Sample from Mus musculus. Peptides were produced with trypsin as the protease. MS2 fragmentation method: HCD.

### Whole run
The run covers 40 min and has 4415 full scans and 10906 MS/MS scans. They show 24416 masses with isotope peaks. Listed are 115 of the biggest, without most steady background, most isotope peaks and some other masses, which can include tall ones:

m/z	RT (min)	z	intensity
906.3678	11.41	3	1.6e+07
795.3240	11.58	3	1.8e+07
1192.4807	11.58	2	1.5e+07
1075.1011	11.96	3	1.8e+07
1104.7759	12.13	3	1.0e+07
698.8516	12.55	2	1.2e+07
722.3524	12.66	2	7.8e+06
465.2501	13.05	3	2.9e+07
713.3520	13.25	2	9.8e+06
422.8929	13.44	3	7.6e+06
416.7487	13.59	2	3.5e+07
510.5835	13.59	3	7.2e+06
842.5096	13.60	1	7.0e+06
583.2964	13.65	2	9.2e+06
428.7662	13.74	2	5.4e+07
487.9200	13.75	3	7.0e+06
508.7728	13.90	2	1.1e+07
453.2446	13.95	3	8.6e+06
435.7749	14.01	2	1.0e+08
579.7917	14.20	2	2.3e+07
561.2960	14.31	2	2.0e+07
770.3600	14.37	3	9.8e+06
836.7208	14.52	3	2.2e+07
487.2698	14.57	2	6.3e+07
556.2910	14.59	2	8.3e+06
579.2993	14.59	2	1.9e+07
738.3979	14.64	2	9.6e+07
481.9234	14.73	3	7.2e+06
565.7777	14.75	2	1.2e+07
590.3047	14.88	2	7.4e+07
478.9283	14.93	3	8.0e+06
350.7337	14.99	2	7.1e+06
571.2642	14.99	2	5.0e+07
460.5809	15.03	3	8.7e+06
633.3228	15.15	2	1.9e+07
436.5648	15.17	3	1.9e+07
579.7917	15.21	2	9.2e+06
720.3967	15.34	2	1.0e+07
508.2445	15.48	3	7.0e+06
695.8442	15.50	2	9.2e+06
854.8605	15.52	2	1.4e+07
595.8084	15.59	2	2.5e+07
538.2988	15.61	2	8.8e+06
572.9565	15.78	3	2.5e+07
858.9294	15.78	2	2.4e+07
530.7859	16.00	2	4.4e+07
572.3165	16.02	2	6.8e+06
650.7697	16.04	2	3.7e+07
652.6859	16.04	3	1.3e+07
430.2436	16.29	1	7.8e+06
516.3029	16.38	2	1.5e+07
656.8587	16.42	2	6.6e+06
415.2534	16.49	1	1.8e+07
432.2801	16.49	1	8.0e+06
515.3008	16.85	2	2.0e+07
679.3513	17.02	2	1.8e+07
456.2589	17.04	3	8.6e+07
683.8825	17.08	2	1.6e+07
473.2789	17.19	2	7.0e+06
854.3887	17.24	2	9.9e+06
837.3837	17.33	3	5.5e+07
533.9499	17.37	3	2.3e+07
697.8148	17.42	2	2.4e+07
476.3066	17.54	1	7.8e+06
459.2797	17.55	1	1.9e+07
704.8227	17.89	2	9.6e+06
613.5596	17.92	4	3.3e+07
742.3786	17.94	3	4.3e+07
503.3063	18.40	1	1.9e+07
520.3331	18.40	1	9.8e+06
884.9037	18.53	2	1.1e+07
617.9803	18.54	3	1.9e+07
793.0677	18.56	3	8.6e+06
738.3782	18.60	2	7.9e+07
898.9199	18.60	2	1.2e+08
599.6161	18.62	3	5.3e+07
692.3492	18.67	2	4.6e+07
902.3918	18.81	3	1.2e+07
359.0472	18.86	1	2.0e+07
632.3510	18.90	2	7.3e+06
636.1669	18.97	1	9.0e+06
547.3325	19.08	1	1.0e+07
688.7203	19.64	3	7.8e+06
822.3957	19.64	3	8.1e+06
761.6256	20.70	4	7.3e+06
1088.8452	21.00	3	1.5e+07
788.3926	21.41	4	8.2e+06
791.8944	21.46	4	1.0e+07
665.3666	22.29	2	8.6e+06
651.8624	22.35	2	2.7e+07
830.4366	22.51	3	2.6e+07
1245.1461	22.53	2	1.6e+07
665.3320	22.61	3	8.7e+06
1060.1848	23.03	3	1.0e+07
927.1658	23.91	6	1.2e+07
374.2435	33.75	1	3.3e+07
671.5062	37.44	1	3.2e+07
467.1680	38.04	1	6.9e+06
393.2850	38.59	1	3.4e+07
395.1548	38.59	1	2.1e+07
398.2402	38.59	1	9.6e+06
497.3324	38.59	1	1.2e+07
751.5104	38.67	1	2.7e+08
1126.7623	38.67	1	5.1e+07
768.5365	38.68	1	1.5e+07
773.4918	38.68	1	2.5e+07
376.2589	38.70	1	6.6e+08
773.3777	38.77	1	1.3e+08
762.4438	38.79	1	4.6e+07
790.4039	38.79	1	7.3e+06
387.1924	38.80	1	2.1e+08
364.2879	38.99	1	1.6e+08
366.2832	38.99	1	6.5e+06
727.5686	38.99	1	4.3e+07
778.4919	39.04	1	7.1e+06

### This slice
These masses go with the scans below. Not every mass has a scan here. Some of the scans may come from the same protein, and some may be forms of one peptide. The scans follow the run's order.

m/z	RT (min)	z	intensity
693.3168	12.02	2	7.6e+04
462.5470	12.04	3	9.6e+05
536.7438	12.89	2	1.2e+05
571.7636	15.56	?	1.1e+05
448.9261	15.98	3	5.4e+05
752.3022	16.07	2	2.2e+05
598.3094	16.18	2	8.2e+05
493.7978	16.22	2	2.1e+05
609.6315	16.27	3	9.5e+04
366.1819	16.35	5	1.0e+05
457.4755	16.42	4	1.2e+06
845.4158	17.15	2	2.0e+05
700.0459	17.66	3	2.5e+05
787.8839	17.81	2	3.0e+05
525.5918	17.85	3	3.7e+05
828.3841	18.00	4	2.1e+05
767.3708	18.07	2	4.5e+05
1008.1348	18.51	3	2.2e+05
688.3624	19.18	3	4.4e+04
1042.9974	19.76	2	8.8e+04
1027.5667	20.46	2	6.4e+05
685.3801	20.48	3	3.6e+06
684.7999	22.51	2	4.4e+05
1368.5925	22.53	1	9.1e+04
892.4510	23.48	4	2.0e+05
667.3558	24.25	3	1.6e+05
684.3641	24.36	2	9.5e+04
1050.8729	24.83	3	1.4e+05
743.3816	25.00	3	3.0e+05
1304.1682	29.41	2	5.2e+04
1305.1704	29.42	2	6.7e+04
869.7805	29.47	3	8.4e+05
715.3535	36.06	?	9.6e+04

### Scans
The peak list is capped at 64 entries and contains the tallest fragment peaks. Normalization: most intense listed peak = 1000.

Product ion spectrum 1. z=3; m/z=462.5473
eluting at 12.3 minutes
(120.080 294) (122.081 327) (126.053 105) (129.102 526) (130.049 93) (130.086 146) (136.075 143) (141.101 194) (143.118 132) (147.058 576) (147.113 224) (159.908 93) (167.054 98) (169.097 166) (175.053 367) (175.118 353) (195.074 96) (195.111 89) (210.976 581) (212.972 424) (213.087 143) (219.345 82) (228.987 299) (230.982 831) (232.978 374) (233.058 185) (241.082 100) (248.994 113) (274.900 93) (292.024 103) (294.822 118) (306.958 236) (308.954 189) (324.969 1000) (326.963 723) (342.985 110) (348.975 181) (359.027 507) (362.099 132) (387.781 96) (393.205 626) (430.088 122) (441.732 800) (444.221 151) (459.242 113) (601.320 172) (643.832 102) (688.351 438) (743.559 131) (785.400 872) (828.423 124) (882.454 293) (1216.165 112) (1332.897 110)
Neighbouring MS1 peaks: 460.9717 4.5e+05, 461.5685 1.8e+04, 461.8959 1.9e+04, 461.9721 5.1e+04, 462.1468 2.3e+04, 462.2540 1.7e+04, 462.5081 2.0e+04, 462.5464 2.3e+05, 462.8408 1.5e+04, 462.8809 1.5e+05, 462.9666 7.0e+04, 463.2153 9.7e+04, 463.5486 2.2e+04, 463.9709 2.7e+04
Best hit: ACEEAPPSAAHFR
Match confidence: 0.99
Ions assigned: immonium F (120.080), a2 (147.058), b2 (175.053), y1 (175.118), internal CEE (362.099), y7(2+) (393.205), y8(2+) (441.732), y3 (459.242), y5 (601.320), y6 (688.351), y7 (785.400), y8 (882.454)

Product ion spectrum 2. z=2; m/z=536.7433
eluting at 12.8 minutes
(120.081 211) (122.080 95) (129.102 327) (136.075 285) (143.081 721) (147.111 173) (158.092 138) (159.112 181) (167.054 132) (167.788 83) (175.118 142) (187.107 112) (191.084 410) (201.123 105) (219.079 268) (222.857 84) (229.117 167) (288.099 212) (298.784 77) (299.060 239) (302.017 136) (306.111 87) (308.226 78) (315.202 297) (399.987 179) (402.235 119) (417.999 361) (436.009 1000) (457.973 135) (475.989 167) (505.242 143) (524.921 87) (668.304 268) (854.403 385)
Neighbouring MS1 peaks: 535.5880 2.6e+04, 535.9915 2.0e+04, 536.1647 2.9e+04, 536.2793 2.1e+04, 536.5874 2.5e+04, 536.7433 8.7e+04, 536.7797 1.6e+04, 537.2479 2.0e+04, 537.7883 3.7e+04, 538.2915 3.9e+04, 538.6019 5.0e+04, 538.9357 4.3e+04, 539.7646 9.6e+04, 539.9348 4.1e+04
Best hit: SMSVYCSPAK
Match confidence: 0.99
Ions assigned: y1-18 (129.102), immonium Y (136.075), y1 (147.111), a2 (191.084), y2-17 (201.123), b2 (219.079), b3-18 (288.099), b3 (306.111), y3 (315.202), y4 (402.235), y5 (505.242), y6 (668.304), y8 (854.403)

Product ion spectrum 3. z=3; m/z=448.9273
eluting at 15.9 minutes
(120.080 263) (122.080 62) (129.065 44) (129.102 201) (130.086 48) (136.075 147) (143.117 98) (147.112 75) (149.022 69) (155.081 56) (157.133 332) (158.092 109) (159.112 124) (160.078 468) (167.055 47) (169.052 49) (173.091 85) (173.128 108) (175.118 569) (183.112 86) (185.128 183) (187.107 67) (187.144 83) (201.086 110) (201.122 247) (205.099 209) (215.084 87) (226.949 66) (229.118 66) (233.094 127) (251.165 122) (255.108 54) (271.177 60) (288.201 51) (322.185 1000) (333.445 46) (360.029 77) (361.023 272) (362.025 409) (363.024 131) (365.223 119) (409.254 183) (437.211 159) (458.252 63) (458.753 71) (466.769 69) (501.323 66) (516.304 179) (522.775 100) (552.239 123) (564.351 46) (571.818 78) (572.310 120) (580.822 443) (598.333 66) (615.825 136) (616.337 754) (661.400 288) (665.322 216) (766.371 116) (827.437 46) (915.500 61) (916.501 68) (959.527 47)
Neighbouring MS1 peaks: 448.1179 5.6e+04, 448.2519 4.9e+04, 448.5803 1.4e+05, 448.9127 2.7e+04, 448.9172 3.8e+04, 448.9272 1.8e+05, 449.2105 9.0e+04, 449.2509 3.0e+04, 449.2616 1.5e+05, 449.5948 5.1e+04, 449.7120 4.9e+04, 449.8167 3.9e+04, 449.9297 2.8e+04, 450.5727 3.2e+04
Best hit: LAEVDRPYLLR
Match confidence: 0.99
Ions assigned: immonium Y (136.075), a2 (157.133), y1-17 (158.092), y1 (175.118), b2 (185.128), y2-17 (271.177), y2 (288.201), y6(2+) (409.254), y7-17(2+) (458.252), y7-17(2+) isotope (458.753), y7(2+) (466.769), y8(2+) (516.304), y4 (564.351), y9-18(2+) (571.818), y9-17(2+) (572.310), y9(2+) (580.822), y10(2+) (616.337), y5 (661.400), y7-17 (915.500), y7-17 isotope (916.501)

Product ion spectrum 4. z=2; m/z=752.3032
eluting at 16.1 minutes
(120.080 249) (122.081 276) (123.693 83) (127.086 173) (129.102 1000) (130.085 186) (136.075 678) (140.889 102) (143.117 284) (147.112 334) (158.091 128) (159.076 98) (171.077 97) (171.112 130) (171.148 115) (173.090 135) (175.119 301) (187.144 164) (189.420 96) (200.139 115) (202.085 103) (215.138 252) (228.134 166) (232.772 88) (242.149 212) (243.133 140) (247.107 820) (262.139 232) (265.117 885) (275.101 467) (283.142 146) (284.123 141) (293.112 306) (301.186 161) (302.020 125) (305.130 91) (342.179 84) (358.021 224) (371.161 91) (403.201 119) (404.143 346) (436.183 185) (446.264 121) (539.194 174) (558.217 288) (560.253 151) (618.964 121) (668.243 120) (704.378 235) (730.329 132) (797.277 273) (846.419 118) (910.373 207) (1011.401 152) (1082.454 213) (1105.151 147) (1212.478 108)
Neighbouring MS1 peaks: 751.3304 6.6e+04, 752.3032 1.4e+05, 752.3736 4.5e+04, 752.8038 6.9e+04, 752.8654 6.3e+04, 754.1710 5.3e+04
Best hit: EYEATLEECCAKD
Match confidence: 0.99
Ions assigned: immonium Y (136.075), y2 (262.139), a2 (265.117), b2-18 (275.101), b2 (293.112), b3-18 (404.143), y4 (436.183), y5 (539.194), y6 (668.243), y7 (797.277), y8 (910.373), y9 (1011.401), y10 (1082.454)

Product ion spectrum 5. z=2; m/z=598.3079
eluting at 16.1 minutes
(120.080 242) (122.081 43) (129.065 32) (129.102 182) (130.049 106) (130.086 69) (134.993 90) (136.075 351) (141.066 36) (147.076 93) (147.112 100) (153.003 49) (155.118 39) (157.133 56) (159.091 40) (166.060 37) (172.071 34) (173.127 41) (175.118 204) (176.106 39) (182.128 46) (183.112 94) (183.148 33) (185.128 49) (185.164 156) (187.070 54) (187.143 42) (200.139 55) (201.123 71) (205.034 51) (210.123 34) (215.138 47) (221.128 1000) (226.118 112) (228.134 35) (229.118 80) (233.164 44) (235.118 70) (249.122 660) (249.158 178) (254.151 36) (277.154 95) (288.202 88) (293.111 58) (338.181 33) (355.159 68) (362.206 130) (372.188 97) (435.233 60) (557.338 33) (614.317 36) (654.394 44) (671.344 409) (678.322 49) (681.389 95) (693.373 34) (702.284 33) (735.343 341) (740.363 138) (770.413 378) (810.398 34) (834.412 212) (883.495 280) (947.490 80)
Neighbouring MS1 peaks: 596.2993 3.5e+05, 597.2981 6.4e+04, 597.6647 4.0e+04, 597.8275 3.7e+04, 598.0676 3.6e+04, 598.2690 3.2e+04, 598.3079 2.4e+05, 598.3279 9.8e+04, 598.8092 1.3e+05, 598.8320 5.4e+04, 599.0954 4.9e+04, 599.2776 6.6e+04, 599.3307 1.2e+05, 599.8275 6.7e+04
Best hit: TFLVGNM(ox)EIR
Match confidence: 0.95
Ions assigned: immonium F (120.080), y1 (175.118), a2 (221.128), b2 (249.122), y2 (288.202), b3 (362.206), y6-64 (671.344), y5 (678.322), y6 (735.343), y7-64 (770.413), y7 (834.412), y8-64 (883.495), y8 (947.490)

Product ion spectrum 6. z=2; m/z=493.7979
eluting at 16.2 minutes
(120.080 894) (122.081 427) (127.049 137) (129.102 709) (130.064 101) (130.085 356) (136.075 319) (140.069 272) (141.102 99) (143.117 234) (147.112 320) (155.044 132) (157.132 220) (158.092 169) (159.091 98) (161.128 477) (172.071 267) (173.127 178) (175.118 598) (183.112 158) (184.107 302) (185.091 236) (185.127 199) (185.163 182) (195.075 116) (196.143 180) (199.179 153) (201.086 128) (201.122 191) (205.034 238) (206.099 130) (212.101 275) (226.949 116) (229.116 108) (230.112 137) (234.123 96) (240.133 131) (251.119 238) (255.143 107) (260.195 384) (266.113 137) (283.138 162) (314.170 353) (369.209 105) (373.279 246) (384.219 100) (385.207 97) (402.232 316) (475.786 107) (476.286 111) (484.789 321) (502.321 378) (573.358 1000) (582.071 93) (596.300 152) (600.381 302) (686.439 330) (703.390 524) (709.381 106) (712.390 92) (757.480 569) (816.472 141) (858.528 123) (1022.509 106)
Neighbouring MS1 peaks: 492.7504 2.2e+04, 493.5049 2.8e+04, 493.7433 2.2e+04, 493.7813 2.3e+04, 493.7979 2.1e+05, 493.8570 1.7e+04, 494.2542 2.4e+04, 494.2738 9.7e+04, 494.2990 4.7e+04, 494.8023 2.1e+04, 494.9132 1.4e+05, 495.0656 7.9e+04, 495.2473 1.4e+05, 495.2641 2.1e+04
Best hit: QTALAELLK
Match confidence: 0.75
Ions assigned: y1-18 (129.102), y1-17 (130.085), y1 (147.112), b2-18 (212.101), b2 (230.112), y2 (260.195), b3-18 (283.138), internal LAE (314.170), y3 (373.279), internal ALAE (385.207), p-18(2+) (484.789), y4 (502.321), y5 (573.358), b6-18 (596.300), y6 (686.439), b7-18 (709.381), y7 (757.480), y8 (858.528)

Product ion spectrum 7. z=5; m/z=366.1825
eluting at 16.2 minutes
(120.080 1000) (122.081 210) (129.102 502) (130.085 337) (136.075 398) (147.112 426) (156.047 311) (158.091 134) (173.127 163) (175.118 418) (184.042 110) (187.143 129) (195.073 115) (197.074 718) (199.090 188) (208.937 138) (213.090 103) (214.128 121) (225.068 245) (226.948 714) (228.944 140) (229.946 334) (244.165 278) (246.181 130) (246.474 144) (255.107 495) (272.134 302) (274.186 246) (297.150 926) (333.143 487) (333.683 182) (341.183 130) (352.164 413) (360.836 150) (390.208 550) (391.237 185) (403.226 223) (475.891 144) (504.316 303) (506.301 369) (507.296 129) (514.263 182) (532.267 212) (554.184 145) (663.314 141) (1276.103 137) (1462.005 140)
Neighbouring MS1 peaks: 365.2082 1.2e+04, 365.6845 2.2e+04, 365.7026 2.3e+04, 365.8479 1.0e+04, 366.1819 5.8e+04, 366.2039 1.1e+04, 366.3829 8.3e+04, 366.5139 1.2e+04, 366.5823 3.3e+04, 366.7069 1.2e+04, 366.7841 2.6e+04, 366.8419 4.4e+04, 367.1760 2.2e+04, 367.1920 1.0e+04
Best hit: DRLEEVREHMEEVR
Match confidence: 0.99
Ions assigned: y1-17 (158.091), y1 (175.118), b2-17 (255.107), b2 (272.134), y2 (274.186), y3 (403.226), b4 (514.263), y4 (532.267), y5 (663.314)

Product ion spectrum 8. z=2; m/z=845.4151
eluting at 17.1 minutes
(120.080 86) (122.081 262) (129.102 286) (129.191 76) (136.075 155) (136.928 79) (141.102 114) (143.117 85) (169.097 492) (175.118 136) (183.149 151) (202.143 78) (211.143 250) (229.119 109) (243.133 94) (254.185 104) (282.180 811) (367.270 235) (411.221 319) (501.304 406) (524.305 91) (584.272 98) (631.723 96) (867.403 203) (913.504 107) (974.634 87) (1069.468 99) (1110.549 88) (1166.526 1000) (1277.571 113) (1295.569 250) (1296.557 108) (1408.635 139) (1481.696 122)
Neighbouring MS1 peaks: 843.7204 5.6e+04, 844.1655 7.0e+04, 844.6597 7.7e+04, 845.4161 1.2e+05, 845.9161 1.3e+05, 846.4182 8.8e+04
Best hit: LPAIEPSDQGQYLCR
Match confidence: 0.99
Ions assigned: immonium Y (136.075), internal PA-28 (141.102), internal PA (169.097), y1 (175.118), a2 (183.149), b2 (211.143), internal IE (243.133), a3 (254.185), b3 (282.180), internal PAIE (411.221), b5 (524.305), y7 (867.403), y9 (1069.468), y10 (1166.526), y11-18 (1277.571), y11 (1295.569), y12 (1408.635)

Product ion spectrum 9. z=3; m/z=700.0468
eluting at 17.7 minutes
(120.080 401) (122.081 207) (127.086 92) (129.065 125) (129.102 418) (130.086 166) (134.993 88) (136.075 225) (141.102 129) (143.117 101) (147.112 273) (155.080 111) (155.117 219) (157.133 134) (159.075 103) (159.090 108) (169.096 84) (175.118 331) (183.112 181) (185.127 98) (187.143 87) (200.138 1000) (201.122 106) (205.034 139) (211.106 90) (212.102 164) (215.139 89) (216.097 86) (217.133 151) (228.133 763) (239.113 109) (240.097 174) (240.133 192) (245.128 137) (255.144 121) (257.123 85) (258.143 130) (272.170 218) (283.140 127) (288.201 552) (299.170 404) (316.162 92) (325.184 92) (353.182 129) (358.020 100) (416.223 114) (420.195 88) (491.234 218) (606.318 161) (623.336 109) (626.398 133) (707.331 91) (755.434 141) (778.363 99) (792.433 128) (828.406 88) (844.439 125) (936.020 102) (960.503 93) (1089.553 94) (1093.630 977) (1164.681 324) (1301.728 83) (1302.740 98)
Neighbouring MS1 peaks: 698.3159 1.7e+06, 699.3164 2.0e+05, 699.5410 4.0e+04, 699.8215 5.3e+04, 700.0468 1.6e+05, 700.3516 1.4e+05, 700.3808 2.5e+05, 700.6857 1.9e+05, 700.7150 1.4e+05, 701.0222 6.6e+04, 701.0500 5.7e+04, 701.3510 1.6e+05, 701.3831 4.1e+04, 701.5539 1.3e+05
Best hit: NLALCPANHAPLQEAAVIPR
Match confidence: 0.99
Ions assigned: y1 (175.118), a2 (200.138), b2-17 (211.106), b2 (228.133), y2-17 (255.144), y2 (272.170), internal PAN (283.140), b3 (299.170), internal PANH (420.195), internal PANHA (491.234), y6 (626.398), y7 (755.434), y15(2+) (792.433), y10 (1093.630), y11 (1164.681), y12 (1301.728), y12 isotope (1302.740)

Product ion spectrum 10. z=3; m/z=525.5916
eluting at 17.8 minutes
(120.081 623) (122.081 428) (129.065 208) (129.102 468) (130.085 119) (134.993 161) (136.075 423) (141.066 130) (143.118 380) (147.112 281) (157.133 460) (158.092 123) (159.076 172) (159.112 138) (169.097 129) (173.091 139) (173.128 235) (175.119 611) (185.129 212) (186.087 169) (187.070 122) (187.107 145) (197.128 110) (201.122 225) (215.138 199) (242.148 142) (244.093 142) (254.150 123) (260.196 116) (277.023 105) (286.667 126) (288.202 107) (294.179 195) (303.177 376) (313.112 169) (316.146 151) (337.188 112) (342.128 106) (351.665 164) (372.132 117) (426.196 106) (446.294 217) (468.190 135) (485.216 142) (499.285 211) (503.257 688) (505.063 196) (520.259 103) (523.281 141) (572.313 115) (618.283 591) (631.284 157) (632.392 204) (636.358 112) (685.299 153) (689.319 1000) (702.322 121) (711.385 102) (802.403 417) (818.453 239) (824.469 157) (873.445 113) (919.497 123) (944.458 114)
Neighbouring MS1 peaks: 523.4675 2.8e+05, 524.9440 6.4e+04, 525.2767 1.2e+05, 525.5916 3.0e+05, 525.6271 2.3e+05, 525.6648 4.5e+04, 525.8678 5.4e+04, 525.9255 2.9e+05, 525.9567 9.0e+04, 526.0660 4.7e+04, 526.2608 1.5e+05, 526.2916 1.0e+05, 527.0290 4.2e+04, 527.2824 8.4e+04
Best hit: QCASLQAAIADAEQR
Match confidence: 0.99
Ions assigned: y1-17 (158.092), y1 (175.119), y2 (303.177), b4-18 (372.132), b5-18 (485.216), y4 (503.257), y5 (618.283), b6 (631.284), b7-17 (685.299), y6 (689.319), b7 (702.322), y7 (802.403), y8 (873.445)

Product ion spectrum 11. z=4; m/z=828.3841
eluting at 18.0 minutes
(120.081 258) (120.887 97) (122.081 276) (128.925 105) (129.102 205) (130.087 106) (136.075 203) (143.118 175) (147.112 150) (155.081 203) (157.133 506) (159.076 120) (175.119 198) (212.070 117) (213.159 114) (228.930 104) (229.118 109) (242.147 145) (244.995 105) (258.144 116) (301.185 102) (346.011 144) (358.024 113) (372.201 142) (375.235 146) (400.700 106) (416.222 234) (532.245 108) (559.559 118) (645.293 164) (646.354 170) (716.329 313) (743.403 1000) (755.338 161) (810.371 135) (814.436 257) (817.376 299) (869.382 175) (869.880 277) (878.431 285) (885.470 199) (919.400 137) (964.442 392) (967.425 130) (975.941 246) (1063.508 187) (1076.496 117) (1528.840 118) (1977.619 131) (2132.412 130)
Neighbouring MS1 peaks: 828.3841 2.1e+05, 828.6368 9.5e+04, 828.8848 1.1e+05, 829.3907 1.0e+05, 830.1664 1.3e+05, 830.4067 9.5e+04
Best hit: N(deam)HEEEMNALRGQVGGDVNVEMDAAPGVDLSR
Match confidence: 0.35
Next best: NHEEEMN(deam)ALRGQVGGDVNVEMDAAPGVDLSR - 0.25; NHEEEMNALRGQVGGDVNVEMDAAPGVDLSR as its M+1 isotope - 0.15; NHEEEMNALRGQ(deam)VGGDVNVEMDAAPGVDLSR - 0.05
Ions assigned (best match): y1 (175.119), y7(2+) (372.201), y3 (375.235), y6 (646.354), y7 (743.403), b13(2+) (755.338), y8 (814.436), b16(2+) (869.880), y9 (885.470), b17(2+) (919.400), b18-18(2+) (967.425)

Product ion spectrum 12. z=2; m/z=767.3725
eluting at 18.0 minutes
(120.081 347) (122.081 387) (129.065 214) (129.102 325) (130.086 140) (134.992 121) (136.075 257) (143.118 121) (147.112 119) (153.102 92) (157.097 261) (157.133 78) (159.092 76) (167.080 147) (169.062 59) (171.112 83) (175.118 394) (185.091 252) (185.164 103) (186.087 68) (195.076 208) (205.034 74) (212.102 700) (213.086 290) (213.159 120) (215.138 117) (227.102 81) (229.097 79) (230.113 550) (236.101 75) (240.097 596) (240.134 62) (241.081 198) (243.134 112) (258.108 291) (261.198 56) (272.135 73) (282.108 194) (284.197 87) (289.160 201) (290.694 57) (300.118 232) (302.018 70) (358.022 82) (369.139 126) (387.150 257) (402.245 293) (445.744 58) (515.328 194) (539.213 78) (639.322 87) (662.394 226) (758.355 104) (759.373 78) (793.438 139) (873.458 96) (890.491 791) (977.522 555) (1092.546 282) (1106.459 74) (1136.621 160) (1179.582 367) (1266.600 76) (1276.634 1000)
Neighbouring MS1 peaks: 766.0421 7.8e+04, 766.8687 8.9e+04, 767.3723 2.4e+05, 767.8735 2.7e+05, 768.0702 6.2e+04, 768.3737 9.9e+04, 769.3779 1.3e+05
Best hit: QEPSDSPMFIINR
Match confidence: 0.99
Ions assigned: immonium F (120.081), internal PS-28 (157.097), internal PS-18 (167.080), y1 (175.118), internal PS (185.091), internal EP (227.102), a2 (230.113), b2-18 (240.097), b2-17 (241.081), b2 (258.108), y2-17 (272.135), internal PSD-18 (282.108), y2 (289.160), internal PSD (300.118), internal PSDS (387.150), y3 (402.245), y7(2+) (445.744), y4 (515.328), b5-18 (539.213), y5 (662.394), y6 (793.438), y7-17 (873.458), y7 (890.491), y8 (977.522), y9 (1092.546), y10 (1179.582), y11 (1276.634)

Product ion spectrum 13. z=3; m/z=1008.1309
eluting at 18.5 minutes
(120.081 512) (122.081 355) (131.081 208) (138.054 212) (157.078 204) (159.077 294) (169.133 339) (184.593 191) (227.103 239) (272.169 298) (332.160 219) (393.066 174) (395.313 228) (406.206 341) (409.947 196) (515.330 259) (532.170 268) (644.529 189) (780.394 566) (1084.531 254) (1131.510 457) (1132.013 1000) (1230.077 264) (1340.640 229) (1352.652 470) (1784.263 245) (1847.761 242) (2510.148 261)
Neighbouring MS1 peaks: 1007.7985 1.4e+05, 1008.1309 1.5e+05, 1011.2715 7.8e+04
Best hit: SAAGFEPVPECSDGAIHSWAVEGPQPEPR as its M+2 isotope
Match confidence: 0.60
Ions assigned: immonium F (120.081), a2 (131.081), b2 (159.077), y2 (272.169), internal PECSD (532.170), y7 (780.394), y21(2+) (1131.510), y21(2+) isotope (1132.013), y12 (1352.652)

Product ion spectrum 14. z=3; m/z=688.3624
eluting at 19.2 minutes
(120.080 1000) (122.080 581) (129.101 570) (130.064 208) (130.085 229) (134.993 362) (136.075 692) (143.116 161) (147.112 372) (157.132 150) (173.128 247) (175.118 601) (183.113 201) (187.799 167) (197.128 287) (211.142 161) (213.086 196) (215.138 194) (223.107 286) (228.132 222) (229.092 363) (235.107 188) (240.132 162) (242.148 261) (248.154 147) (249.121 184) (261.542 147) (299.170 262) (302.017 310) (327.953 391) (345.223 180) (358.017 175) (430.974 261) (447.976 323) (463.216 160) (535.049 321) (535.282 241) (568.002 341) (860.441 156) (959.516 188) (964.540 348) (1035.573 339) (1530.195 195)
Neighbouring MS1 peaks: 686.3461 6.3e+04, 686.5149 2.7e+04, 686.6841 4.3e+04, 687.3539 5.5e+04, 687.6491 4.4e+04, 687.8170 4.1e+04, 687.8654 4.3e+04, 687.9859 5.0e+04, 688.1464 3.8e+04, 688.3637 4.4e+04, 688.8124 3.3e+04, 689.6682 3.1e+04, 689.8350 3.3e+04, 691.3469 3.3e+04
Best hit: unidentified

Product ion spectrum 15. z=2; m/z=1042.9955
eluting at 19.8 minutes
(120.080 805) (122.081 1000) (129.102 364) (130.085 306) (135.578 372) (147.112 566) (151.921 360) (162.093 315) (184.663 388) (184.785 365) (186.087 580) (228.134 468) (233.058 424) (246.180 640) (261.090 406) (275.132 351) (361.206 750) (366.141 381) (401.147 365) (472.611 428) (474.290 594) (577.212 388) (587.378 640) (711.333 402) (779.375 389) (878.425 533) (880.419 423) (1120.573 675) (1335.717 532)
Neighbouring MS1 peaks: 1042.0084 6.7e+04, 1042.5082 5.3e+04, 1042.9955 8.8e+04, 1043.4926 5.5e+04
Best hit: CEMEQQSQEYQILLDVK as its M+1 isotope
Match confidence: 0.90
Ions assigned: y1-18 (129.102), y1-17 (130.085), y1 (147.112), b2 (233.058), y2 (246.180), y3 (361.206), y4 (474.290), y5 (587.378), y11 (1335.717)

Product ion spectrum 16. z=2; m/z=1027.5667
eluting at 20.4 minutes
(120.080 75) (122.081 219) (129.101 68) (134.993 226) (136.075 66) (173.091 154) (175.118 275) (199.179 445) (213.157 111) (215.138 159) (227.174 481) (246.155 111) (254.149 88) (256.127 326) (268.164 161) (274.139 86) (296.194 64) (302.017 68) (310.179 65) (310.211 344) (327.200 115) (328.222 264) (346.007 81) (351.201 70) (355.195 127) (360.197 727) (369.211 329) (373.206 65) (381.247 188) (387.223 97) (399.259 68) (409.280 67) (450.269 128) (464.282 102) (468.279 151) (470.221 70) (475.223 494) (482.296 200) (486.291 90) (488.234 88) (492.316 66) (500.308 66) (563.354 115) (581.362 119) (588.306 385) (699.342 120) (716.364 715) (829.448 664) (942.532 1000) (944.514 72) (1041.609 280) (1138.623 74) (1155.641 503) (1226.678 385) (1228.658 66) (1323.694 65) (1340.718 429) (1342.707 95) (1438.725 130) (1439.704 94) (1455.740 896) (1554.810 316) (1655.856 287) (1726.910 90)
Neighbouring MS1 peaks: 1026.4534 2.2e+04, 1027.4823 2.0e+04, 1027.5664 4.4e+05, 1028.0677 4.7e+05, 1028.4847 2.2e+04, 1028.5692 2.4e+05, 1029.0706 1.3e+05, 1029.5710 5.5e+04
Best hit: ILTATVDNANVLLQIDNAR
Match confidence: 0.99
Ions assigned: internal TA (173.091), y1 (175.118), a2 (199.179), internal VL (213.157), internal LT (215.138), b2 (227.174), y2 (246.155), internal TAT-18 (256.127), internal TAT (274.139), b3-18 (310.211), internal NVL (327.200), b3 (328.222), y3 (360.197), internal TATV (373.206), b4-18 (381.247), internal LTAT (387.223), b4 (399.259), y4 (475.223), b5-18 (482.296), b5 (500.308), b6-18 (581.362), y5 (588.306), y6-17 (699.342), y6 (716.364), y7 (829.448), y8 (942.532), y9 (1041.609), y10-17 (1138.623), y10 (1155.641), y11 (1226.678), y12-17 (1323.694), y12 (1340.718), y13-17 (1438.725), y13 (1455.740), y14 (1554.810), y15 (1655.856), y16 (1726.910)

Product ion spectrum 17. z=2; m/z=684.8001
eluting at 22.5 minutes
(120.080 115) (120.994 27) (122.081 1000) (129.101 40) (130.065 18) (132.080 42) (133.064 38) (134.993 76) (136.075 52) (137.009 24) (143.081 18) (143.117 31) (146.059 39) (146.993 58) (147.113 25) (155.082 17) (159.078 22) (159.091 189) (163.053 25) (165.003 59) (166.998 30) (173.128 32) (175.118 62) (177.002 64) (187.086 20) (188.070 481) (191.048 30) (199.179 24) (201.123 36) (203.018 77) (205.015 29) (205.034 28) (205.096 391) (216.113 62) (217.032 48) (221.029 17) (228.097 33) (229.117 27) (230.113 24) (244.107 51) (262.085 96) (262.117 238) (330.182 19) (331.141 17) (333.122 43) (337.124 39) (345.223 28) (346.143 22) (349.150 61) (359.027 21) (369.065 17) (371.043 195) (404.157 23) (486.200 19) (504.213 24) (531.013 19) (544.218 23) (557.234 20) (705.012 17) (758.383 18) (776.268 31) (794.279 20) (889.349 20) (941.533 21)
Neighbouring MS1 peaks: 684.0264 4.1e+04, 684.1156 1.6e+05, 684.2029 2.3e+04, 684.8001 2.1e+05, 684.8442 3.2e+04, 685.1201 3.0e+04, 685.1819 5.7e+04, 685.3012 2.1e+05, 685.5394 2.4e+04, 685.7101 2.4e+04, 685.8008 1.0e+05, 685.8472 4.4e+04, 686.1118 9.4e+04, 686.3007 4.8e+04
Best hit: SCAAAGTECLISGW
Match confidence: 0.99
Ions assigned: immonium W (159.091), a2 (163.053), y1-18 (187.086), b2 (191.048), y1 (205.096), internal AGT (230.113), y2-18 (244.107), b3 (262.085), y2 (262.117), internal CLI (330.182), y3-18 (331.141), b4 (333.122), internal ECL (346.143), y3 (349.150), b5 (404.157), b7-18 (544.218), b9-18 (776.268), b9 (794.279), b10-18 (889.349)

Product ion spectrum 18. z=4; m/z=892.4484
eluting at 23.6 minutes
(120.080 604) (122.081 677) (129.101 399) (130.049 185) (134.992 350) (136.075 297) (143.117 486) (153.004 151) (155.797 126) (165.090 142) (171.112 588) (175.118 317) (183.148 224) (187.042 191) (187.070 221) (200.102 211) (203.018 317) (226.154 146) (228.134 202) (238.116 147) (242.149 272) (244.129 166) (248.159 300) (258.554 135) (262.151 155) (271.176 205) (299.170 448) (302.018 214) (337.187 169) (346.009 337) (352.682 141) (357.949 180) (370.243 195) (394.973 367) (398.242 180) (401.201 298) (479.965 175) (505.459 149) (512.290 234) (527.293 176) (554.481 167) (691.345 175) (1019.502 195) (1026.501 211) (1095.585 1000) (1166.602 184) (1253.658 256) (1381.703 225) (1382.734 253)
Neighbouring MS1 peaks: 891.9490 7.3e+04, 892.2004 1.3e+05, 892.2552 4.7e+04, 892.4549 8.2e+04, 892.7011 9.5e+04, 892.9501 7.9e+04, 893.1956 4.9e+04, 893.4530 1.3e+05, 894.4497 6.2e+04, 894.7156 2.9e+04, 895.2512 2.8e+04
Best hit: VAAGVLCELAQDKEAADAIDAEGASAPLMELLHSR as its M+2 isotope
Match confidence: 0.90
Ions assigned: a2 (143.117), b2 (171.112), y1 (175.118), internal AAG (200.102), internal AGV (228.134), b3 (242.149), y2 (262.151), a4 (271.176), b4 (299.170), a5 (370.243), b5 (398.242), y4 (512.290), b21-17(2+) (1019.502), y9 (1095.585), y11 (1253.658), y13 (1381.703)

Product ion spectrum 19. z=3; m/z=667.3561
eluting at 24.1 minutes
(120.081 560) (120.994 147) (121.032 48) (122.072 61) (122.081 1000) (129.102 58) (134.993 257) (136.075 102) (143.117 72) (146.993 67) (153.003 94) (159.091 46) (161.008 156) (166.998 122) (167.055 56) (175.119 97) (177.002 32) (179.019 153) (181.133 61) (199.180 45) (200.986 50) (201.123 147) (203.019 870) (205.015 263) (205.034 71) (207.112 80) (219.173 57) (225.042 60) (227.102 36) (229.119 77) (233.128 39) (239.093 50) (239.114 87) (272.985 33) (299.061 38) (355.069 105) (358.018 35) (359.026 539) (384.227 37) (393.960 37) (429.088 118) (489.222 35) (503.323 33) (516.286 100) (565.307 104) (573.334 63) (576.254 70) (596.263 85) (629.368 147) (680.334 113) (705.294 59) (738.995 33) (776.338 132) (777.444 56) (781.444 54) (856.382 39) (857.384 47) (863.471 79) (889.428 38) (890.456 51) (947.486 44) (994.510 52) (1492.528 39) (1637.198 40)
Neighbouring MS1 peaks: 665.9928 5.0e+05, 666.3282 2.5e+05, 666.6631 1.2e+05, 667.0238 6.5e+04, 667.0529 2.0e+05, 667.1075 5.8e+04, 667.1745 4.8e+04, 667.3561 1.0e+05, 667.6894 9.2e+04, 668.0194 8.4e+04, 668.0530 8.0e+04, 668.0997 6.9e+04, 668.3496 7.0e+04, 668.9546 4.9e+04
Best hit: EVLLGIVGDLTIAESNCPR as its M+1 isotope
Match confidence: 0.80
Ions assigned: y1 (175.119), a2 (201.123), b2 (229.119), y4 (489.222), y5 (576.254), y6 (705.294), y7 (776.338), y8 (889.428)

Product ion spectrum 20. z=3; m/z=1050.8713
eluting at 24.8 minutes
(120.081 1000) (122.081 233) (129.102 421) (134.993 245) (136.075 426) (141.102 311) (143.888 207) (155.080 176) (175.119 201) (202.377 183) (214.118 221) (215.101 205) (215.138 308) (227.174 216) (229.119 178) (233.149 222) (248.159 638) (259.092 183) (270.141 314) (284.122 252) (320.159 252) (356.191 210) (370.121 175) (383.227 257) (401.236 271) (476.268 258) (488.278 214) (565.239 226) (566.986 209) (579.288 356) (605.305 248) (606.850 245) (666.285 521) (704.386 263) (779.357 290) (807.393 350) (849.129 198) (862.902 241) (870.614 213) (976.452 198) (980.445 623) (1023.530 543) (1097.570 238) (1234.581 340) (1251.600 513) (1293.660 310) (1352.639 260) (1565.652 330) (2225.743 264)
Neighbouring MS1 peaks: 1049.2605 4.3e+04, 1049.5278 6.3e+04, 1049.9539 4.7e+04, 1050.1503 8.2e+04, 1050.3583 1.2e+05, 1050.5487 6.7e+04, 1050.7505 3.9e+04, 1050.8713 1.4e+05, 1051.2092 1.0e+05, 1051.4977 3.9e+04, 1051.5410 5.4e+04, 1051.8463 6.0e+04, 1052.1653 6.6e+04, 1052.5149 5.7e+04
Best hit: ILVNQLSVDDVNVLTCATGTLSNLTCNNSK as its M+1 isotope
Match confidence: 0.90
Ions assigned: y1-18 (129.102), b2 (227.174), internal NQL (356.191), y5 (565.239), y6 (666.285), y7 (779.357), y9 (980.445), b10 (1097.570), y12-17 (1234.581), y12 (1251.600), b12-17 (1293.660), y13 (1352.639)

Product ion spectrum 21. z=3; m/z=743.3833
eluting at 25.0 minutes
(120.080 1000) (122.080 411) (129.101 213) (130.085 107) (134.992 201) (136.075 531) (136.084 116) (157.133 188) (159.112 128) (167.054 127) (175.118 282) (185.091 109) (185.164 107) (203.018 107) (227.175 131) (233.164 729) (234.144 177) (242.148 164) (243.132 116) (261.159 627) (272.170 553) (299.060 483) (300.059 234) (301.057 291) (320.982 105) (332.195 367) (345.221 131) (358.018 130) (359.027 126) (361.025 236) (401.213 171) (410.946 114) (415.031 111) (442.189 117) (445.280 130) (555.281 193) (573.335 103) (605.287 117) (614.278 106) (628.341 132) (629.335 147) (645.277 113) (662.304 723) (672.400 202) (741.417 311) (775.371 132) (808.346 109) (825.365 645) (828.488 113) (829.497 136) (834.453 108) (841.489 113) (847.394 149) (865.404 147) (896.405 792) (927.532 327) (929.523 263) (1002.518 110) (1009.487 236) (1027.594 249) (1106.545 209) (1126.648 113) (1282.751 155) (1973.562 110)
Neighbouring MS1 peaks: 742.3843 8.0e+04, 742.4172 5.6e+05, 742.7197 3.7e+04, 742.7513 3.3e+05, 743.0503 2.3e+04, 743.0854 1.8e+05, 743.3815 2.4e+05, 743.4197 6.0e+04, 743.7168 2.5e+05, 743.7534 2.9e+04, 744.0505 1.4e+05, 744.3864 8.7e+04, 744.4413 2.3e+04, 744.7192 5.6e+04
Best hit: FLAITTDCLQLLAYGNQESK
Match confidence: 0.85
Next best: FLAITTDCLQILAYGNQESK - 0.10
Mass alone cannot separate the I and L versions.
Ions assigned (best match): immonium F (120.080), y1-18 (129.101), y1-17 (130.085), immonium Y (136.075), internal LL (227.175), a2 (233.164), y2 (234.144), internal LQ (242.148), b2 (261.159), b3 (332.195), b4 (445.280), y5 (605.287), y6-17 (645.277), y6 (662.304), y7-17 (808.346), y7 (825.365), b8-18 (847.394), b8 (865.404), y8 (896.405), y9 (1009.487), b10 (1106.545)

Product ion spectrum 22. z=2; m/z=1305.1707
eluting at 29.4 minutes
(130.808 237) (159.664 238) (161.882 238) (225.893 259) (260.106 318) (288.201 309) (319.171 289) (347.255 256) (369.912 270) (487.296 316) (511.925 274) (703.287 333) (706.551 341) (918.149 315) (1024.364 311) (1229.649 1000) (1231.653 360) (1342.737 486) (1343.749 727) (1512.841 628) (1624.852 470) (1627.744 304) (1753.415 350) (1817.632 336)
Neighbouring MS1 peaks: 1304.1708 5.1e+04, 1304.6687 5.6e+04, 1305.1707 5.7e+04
Best hit: YCMQLSQIQGLIGSVEEQLAQLR as its M+2 isotope
Match confidence: 0.60
Ions assigned: y2 (288.201), y4 (487.296), y11 (1229.649), y12 (1342.737), y12 isotope (1343.749), y14 (1512.841)

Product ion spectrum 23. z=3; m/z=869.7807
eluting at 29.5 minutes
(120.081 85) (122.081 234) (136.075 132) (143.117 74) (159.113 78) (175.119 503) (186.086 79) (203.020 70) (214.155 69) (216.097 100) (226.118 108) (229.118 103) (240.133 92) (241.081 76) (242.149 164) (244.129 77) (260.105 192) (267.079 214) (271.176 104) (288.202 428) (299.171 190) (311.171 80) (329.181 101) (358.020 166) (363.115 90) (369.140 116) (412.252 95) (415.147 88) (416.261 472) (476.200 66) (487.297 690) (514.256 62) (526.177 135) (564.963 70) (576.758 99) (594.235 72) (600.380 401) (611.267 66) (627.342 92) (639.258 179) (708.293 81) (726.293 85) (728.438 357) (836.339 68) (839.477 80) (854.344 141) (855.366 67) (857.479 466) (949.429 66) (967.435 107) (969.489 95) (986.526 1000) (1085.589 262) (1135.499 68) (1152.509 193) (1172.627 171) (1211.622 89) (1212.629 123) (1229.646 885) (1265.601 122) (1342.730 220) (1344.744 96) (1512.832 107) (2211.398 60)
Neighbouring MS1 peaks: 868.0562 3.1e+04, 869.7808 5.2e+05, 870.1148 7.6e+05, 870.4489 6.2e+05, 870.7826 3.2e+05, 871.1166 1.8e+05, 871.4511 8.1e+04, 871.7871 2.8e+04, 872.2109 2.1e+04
Best hit: YCMQLSQIQGLIGSVEEQLAQLR
Match confidence: 0.99
Ions assigned: immonium Y (136.075), y1 (175.119), internal QG (186.086), internal QL-28 (214.155), internal SQ (216.097), internal GSV-18 (226.118), internal VE (229.118), internal QL (242.149), internal GSV (244.129), internal MQ (260.105), b2 (267.079), y2-17 (271.176), y2 (288.202), internal IQG (299.171), internal QLS-18 (311.171), internal QLS (329.181), internal CMQ (363.115), internal IQGL (412.252), y3 (416.261), internal CMQL (476.200), y4 (487.297), b4 (526.177), y5 (600.380), a5 (611.267), b5 (639.258), b6 (726.293), y6 (728.438), b7-18 (836.339), y7-18 (839.477), b7 (854.344), y7 (857.479), b8-18 (949.429), b8 (967.435), y8-17 (969.489), y8 (986.526), y9 (1085.589), b10-17 (1135.499), b10 (1152.509), y10 (1172.627), y11-18 (1211.622), y11-17 (1212.629), y11 (1229.646), b11 (1265.601), y12 (1342.730), y14 (1512.832)

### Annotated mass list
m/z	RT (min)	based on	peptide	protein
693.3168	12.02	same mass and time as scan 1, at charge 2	ACEEAPPSAAHFR	Cilp
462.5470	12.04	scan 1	ACEEAPPSAAHFR	Cilp
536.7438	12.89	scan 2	SMSVYCSPAK	Atp2a1
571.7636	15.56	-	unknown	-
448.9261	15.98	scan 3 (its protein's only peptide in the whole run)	LAEVDRPYLLR	Lyg1 (rests on one peptide)
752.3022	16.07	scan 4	EYEATLEECCAKD	ALB of Bos taurus, a contaminant
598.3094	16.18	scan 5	TFLVGNM(ox)EIR	Cilp
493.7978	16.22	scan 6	QTALAELLK (uncertain)	-
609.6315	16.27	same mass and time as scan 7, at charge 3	DRLEEVREHMEEVR	Apoe
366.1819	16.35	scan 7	DRLEEVREHMEEVR	Apoe
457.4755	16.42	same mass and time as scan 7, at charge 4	DRLEEVREHMEEVR	Apoe
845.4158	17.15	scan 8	LPAIEPSDQGQYLCR	Hspg2
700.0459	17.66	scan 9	NLALCPANHAPLQEAAVIPR	Jup
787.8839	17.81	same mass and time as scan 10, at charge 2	QCASLQAAIADAEQR	-
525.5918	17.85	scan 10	QCASLQAAIADAEQR	-
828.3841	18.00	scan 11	N(deam)HEEEMNALRGQVGGDVNVEMDAAPGVDLSR (modification uncertain)	KRT14 of Homo sapiens (or a close relative), a contaminant
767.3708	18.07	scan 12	QEPSDSPMFIINR	DSG1 of Homo sapiens (or a close relative), a contaminant
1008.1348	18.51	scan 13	SAAGFEPVPECSDGAIHSWAVEGPQPEPR as its M+2 isotope (uncertain)	DSG1 of Homo sapiens, a contaminant, if the peptide is right
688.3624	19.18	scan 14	unknown	-
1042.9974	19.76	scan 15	CEMEQQSQEYQILLDVK as its M+1 isotope	KRT16 of Homo sapiens (or a close relative), a contaminant
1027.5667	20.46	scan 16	ILTATVDNANVLLQIDNAR	KRT14 of Homo sapiens (or a close relative), a contaminant
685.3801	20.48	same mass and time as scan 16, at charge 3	ILTATVDNANVLLQIDNAR	KRT14 of Homo sapiens (or a close relative), a contaminant
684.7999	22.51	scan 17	SCAAAGTECLISGW	Trypsin (P00761) of Sus scrofa, a contaminant
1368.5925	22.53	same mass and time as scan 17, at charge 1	SCAAAGTECLISGW	Trypsin (P00761) of Sus scrofa, a contaminant
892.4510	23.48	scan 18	VAAGVLCELAQDKEAADAIDAEGASAPLMELLHSR as its M+2 isotope	Jup
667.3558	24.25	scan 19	EVLLGIVGDLTIAESNCPR as its M+1 isotope (uncertain)	Col6a3, if the peptide is right
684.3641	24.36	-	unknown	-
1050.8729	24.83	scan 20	ILVNQLSVDDVNVLTCATGTLSNLTCNNSK as its M+1 isotope	Jup
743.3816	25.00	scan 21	FLAITTDCLQLLAYGNQESK	Jup (or a close relative)
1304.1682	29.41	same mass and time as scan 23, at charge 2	YCMQLSQIQGLIGSVEEQLAQLR	KRT16 of Homo sapiens (or a close relative), a contaminant
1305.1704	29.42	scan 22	YCMQLSQIQGLIGSVEEQLAQLR as its M+2 isotope (uncertain)	KRT16 of Homo sapiens (or a close relative), a contaminant, if the peptide is right
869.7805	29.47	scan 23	YCMQLSQIQGLIGSVEEQLAQLR	KRT16 of Homo sapiens (or a close relative), a contaminant
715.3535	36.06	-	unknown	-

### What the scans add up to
- Scans 1 and 5: 2 peptides of Cartilage intermediate layer protein 1 (Cilp, Q66K08). These scans cover residues 728-737 and 901-913 of its 1184 residues.
- Scans 9, 18, 20 and 21: 4 peptides of Junction plakoglobin (Jup, Q02257). These scans cover residues 284-303, 395-424, 507-526 and 603-637 of its 745 residues. 1 of the peptides could also come from a close relative.
- Scans 11 and 16: 2 peptides of Keratin, type I cytoskeletal 14 (KRT14, P02533, Homo sapiens), a common contaminant. These scans cover residues 176-194 and 252-282 of its 472 residues.
- Scans 15 and 23: 2 peptides of Keratin, type I cytoskeletal 16 (KRT16, P08779, Homo sapiens), a common contaminant. These scans cover residues 368-407 of its 473 residues. Scan 22 may belong here too.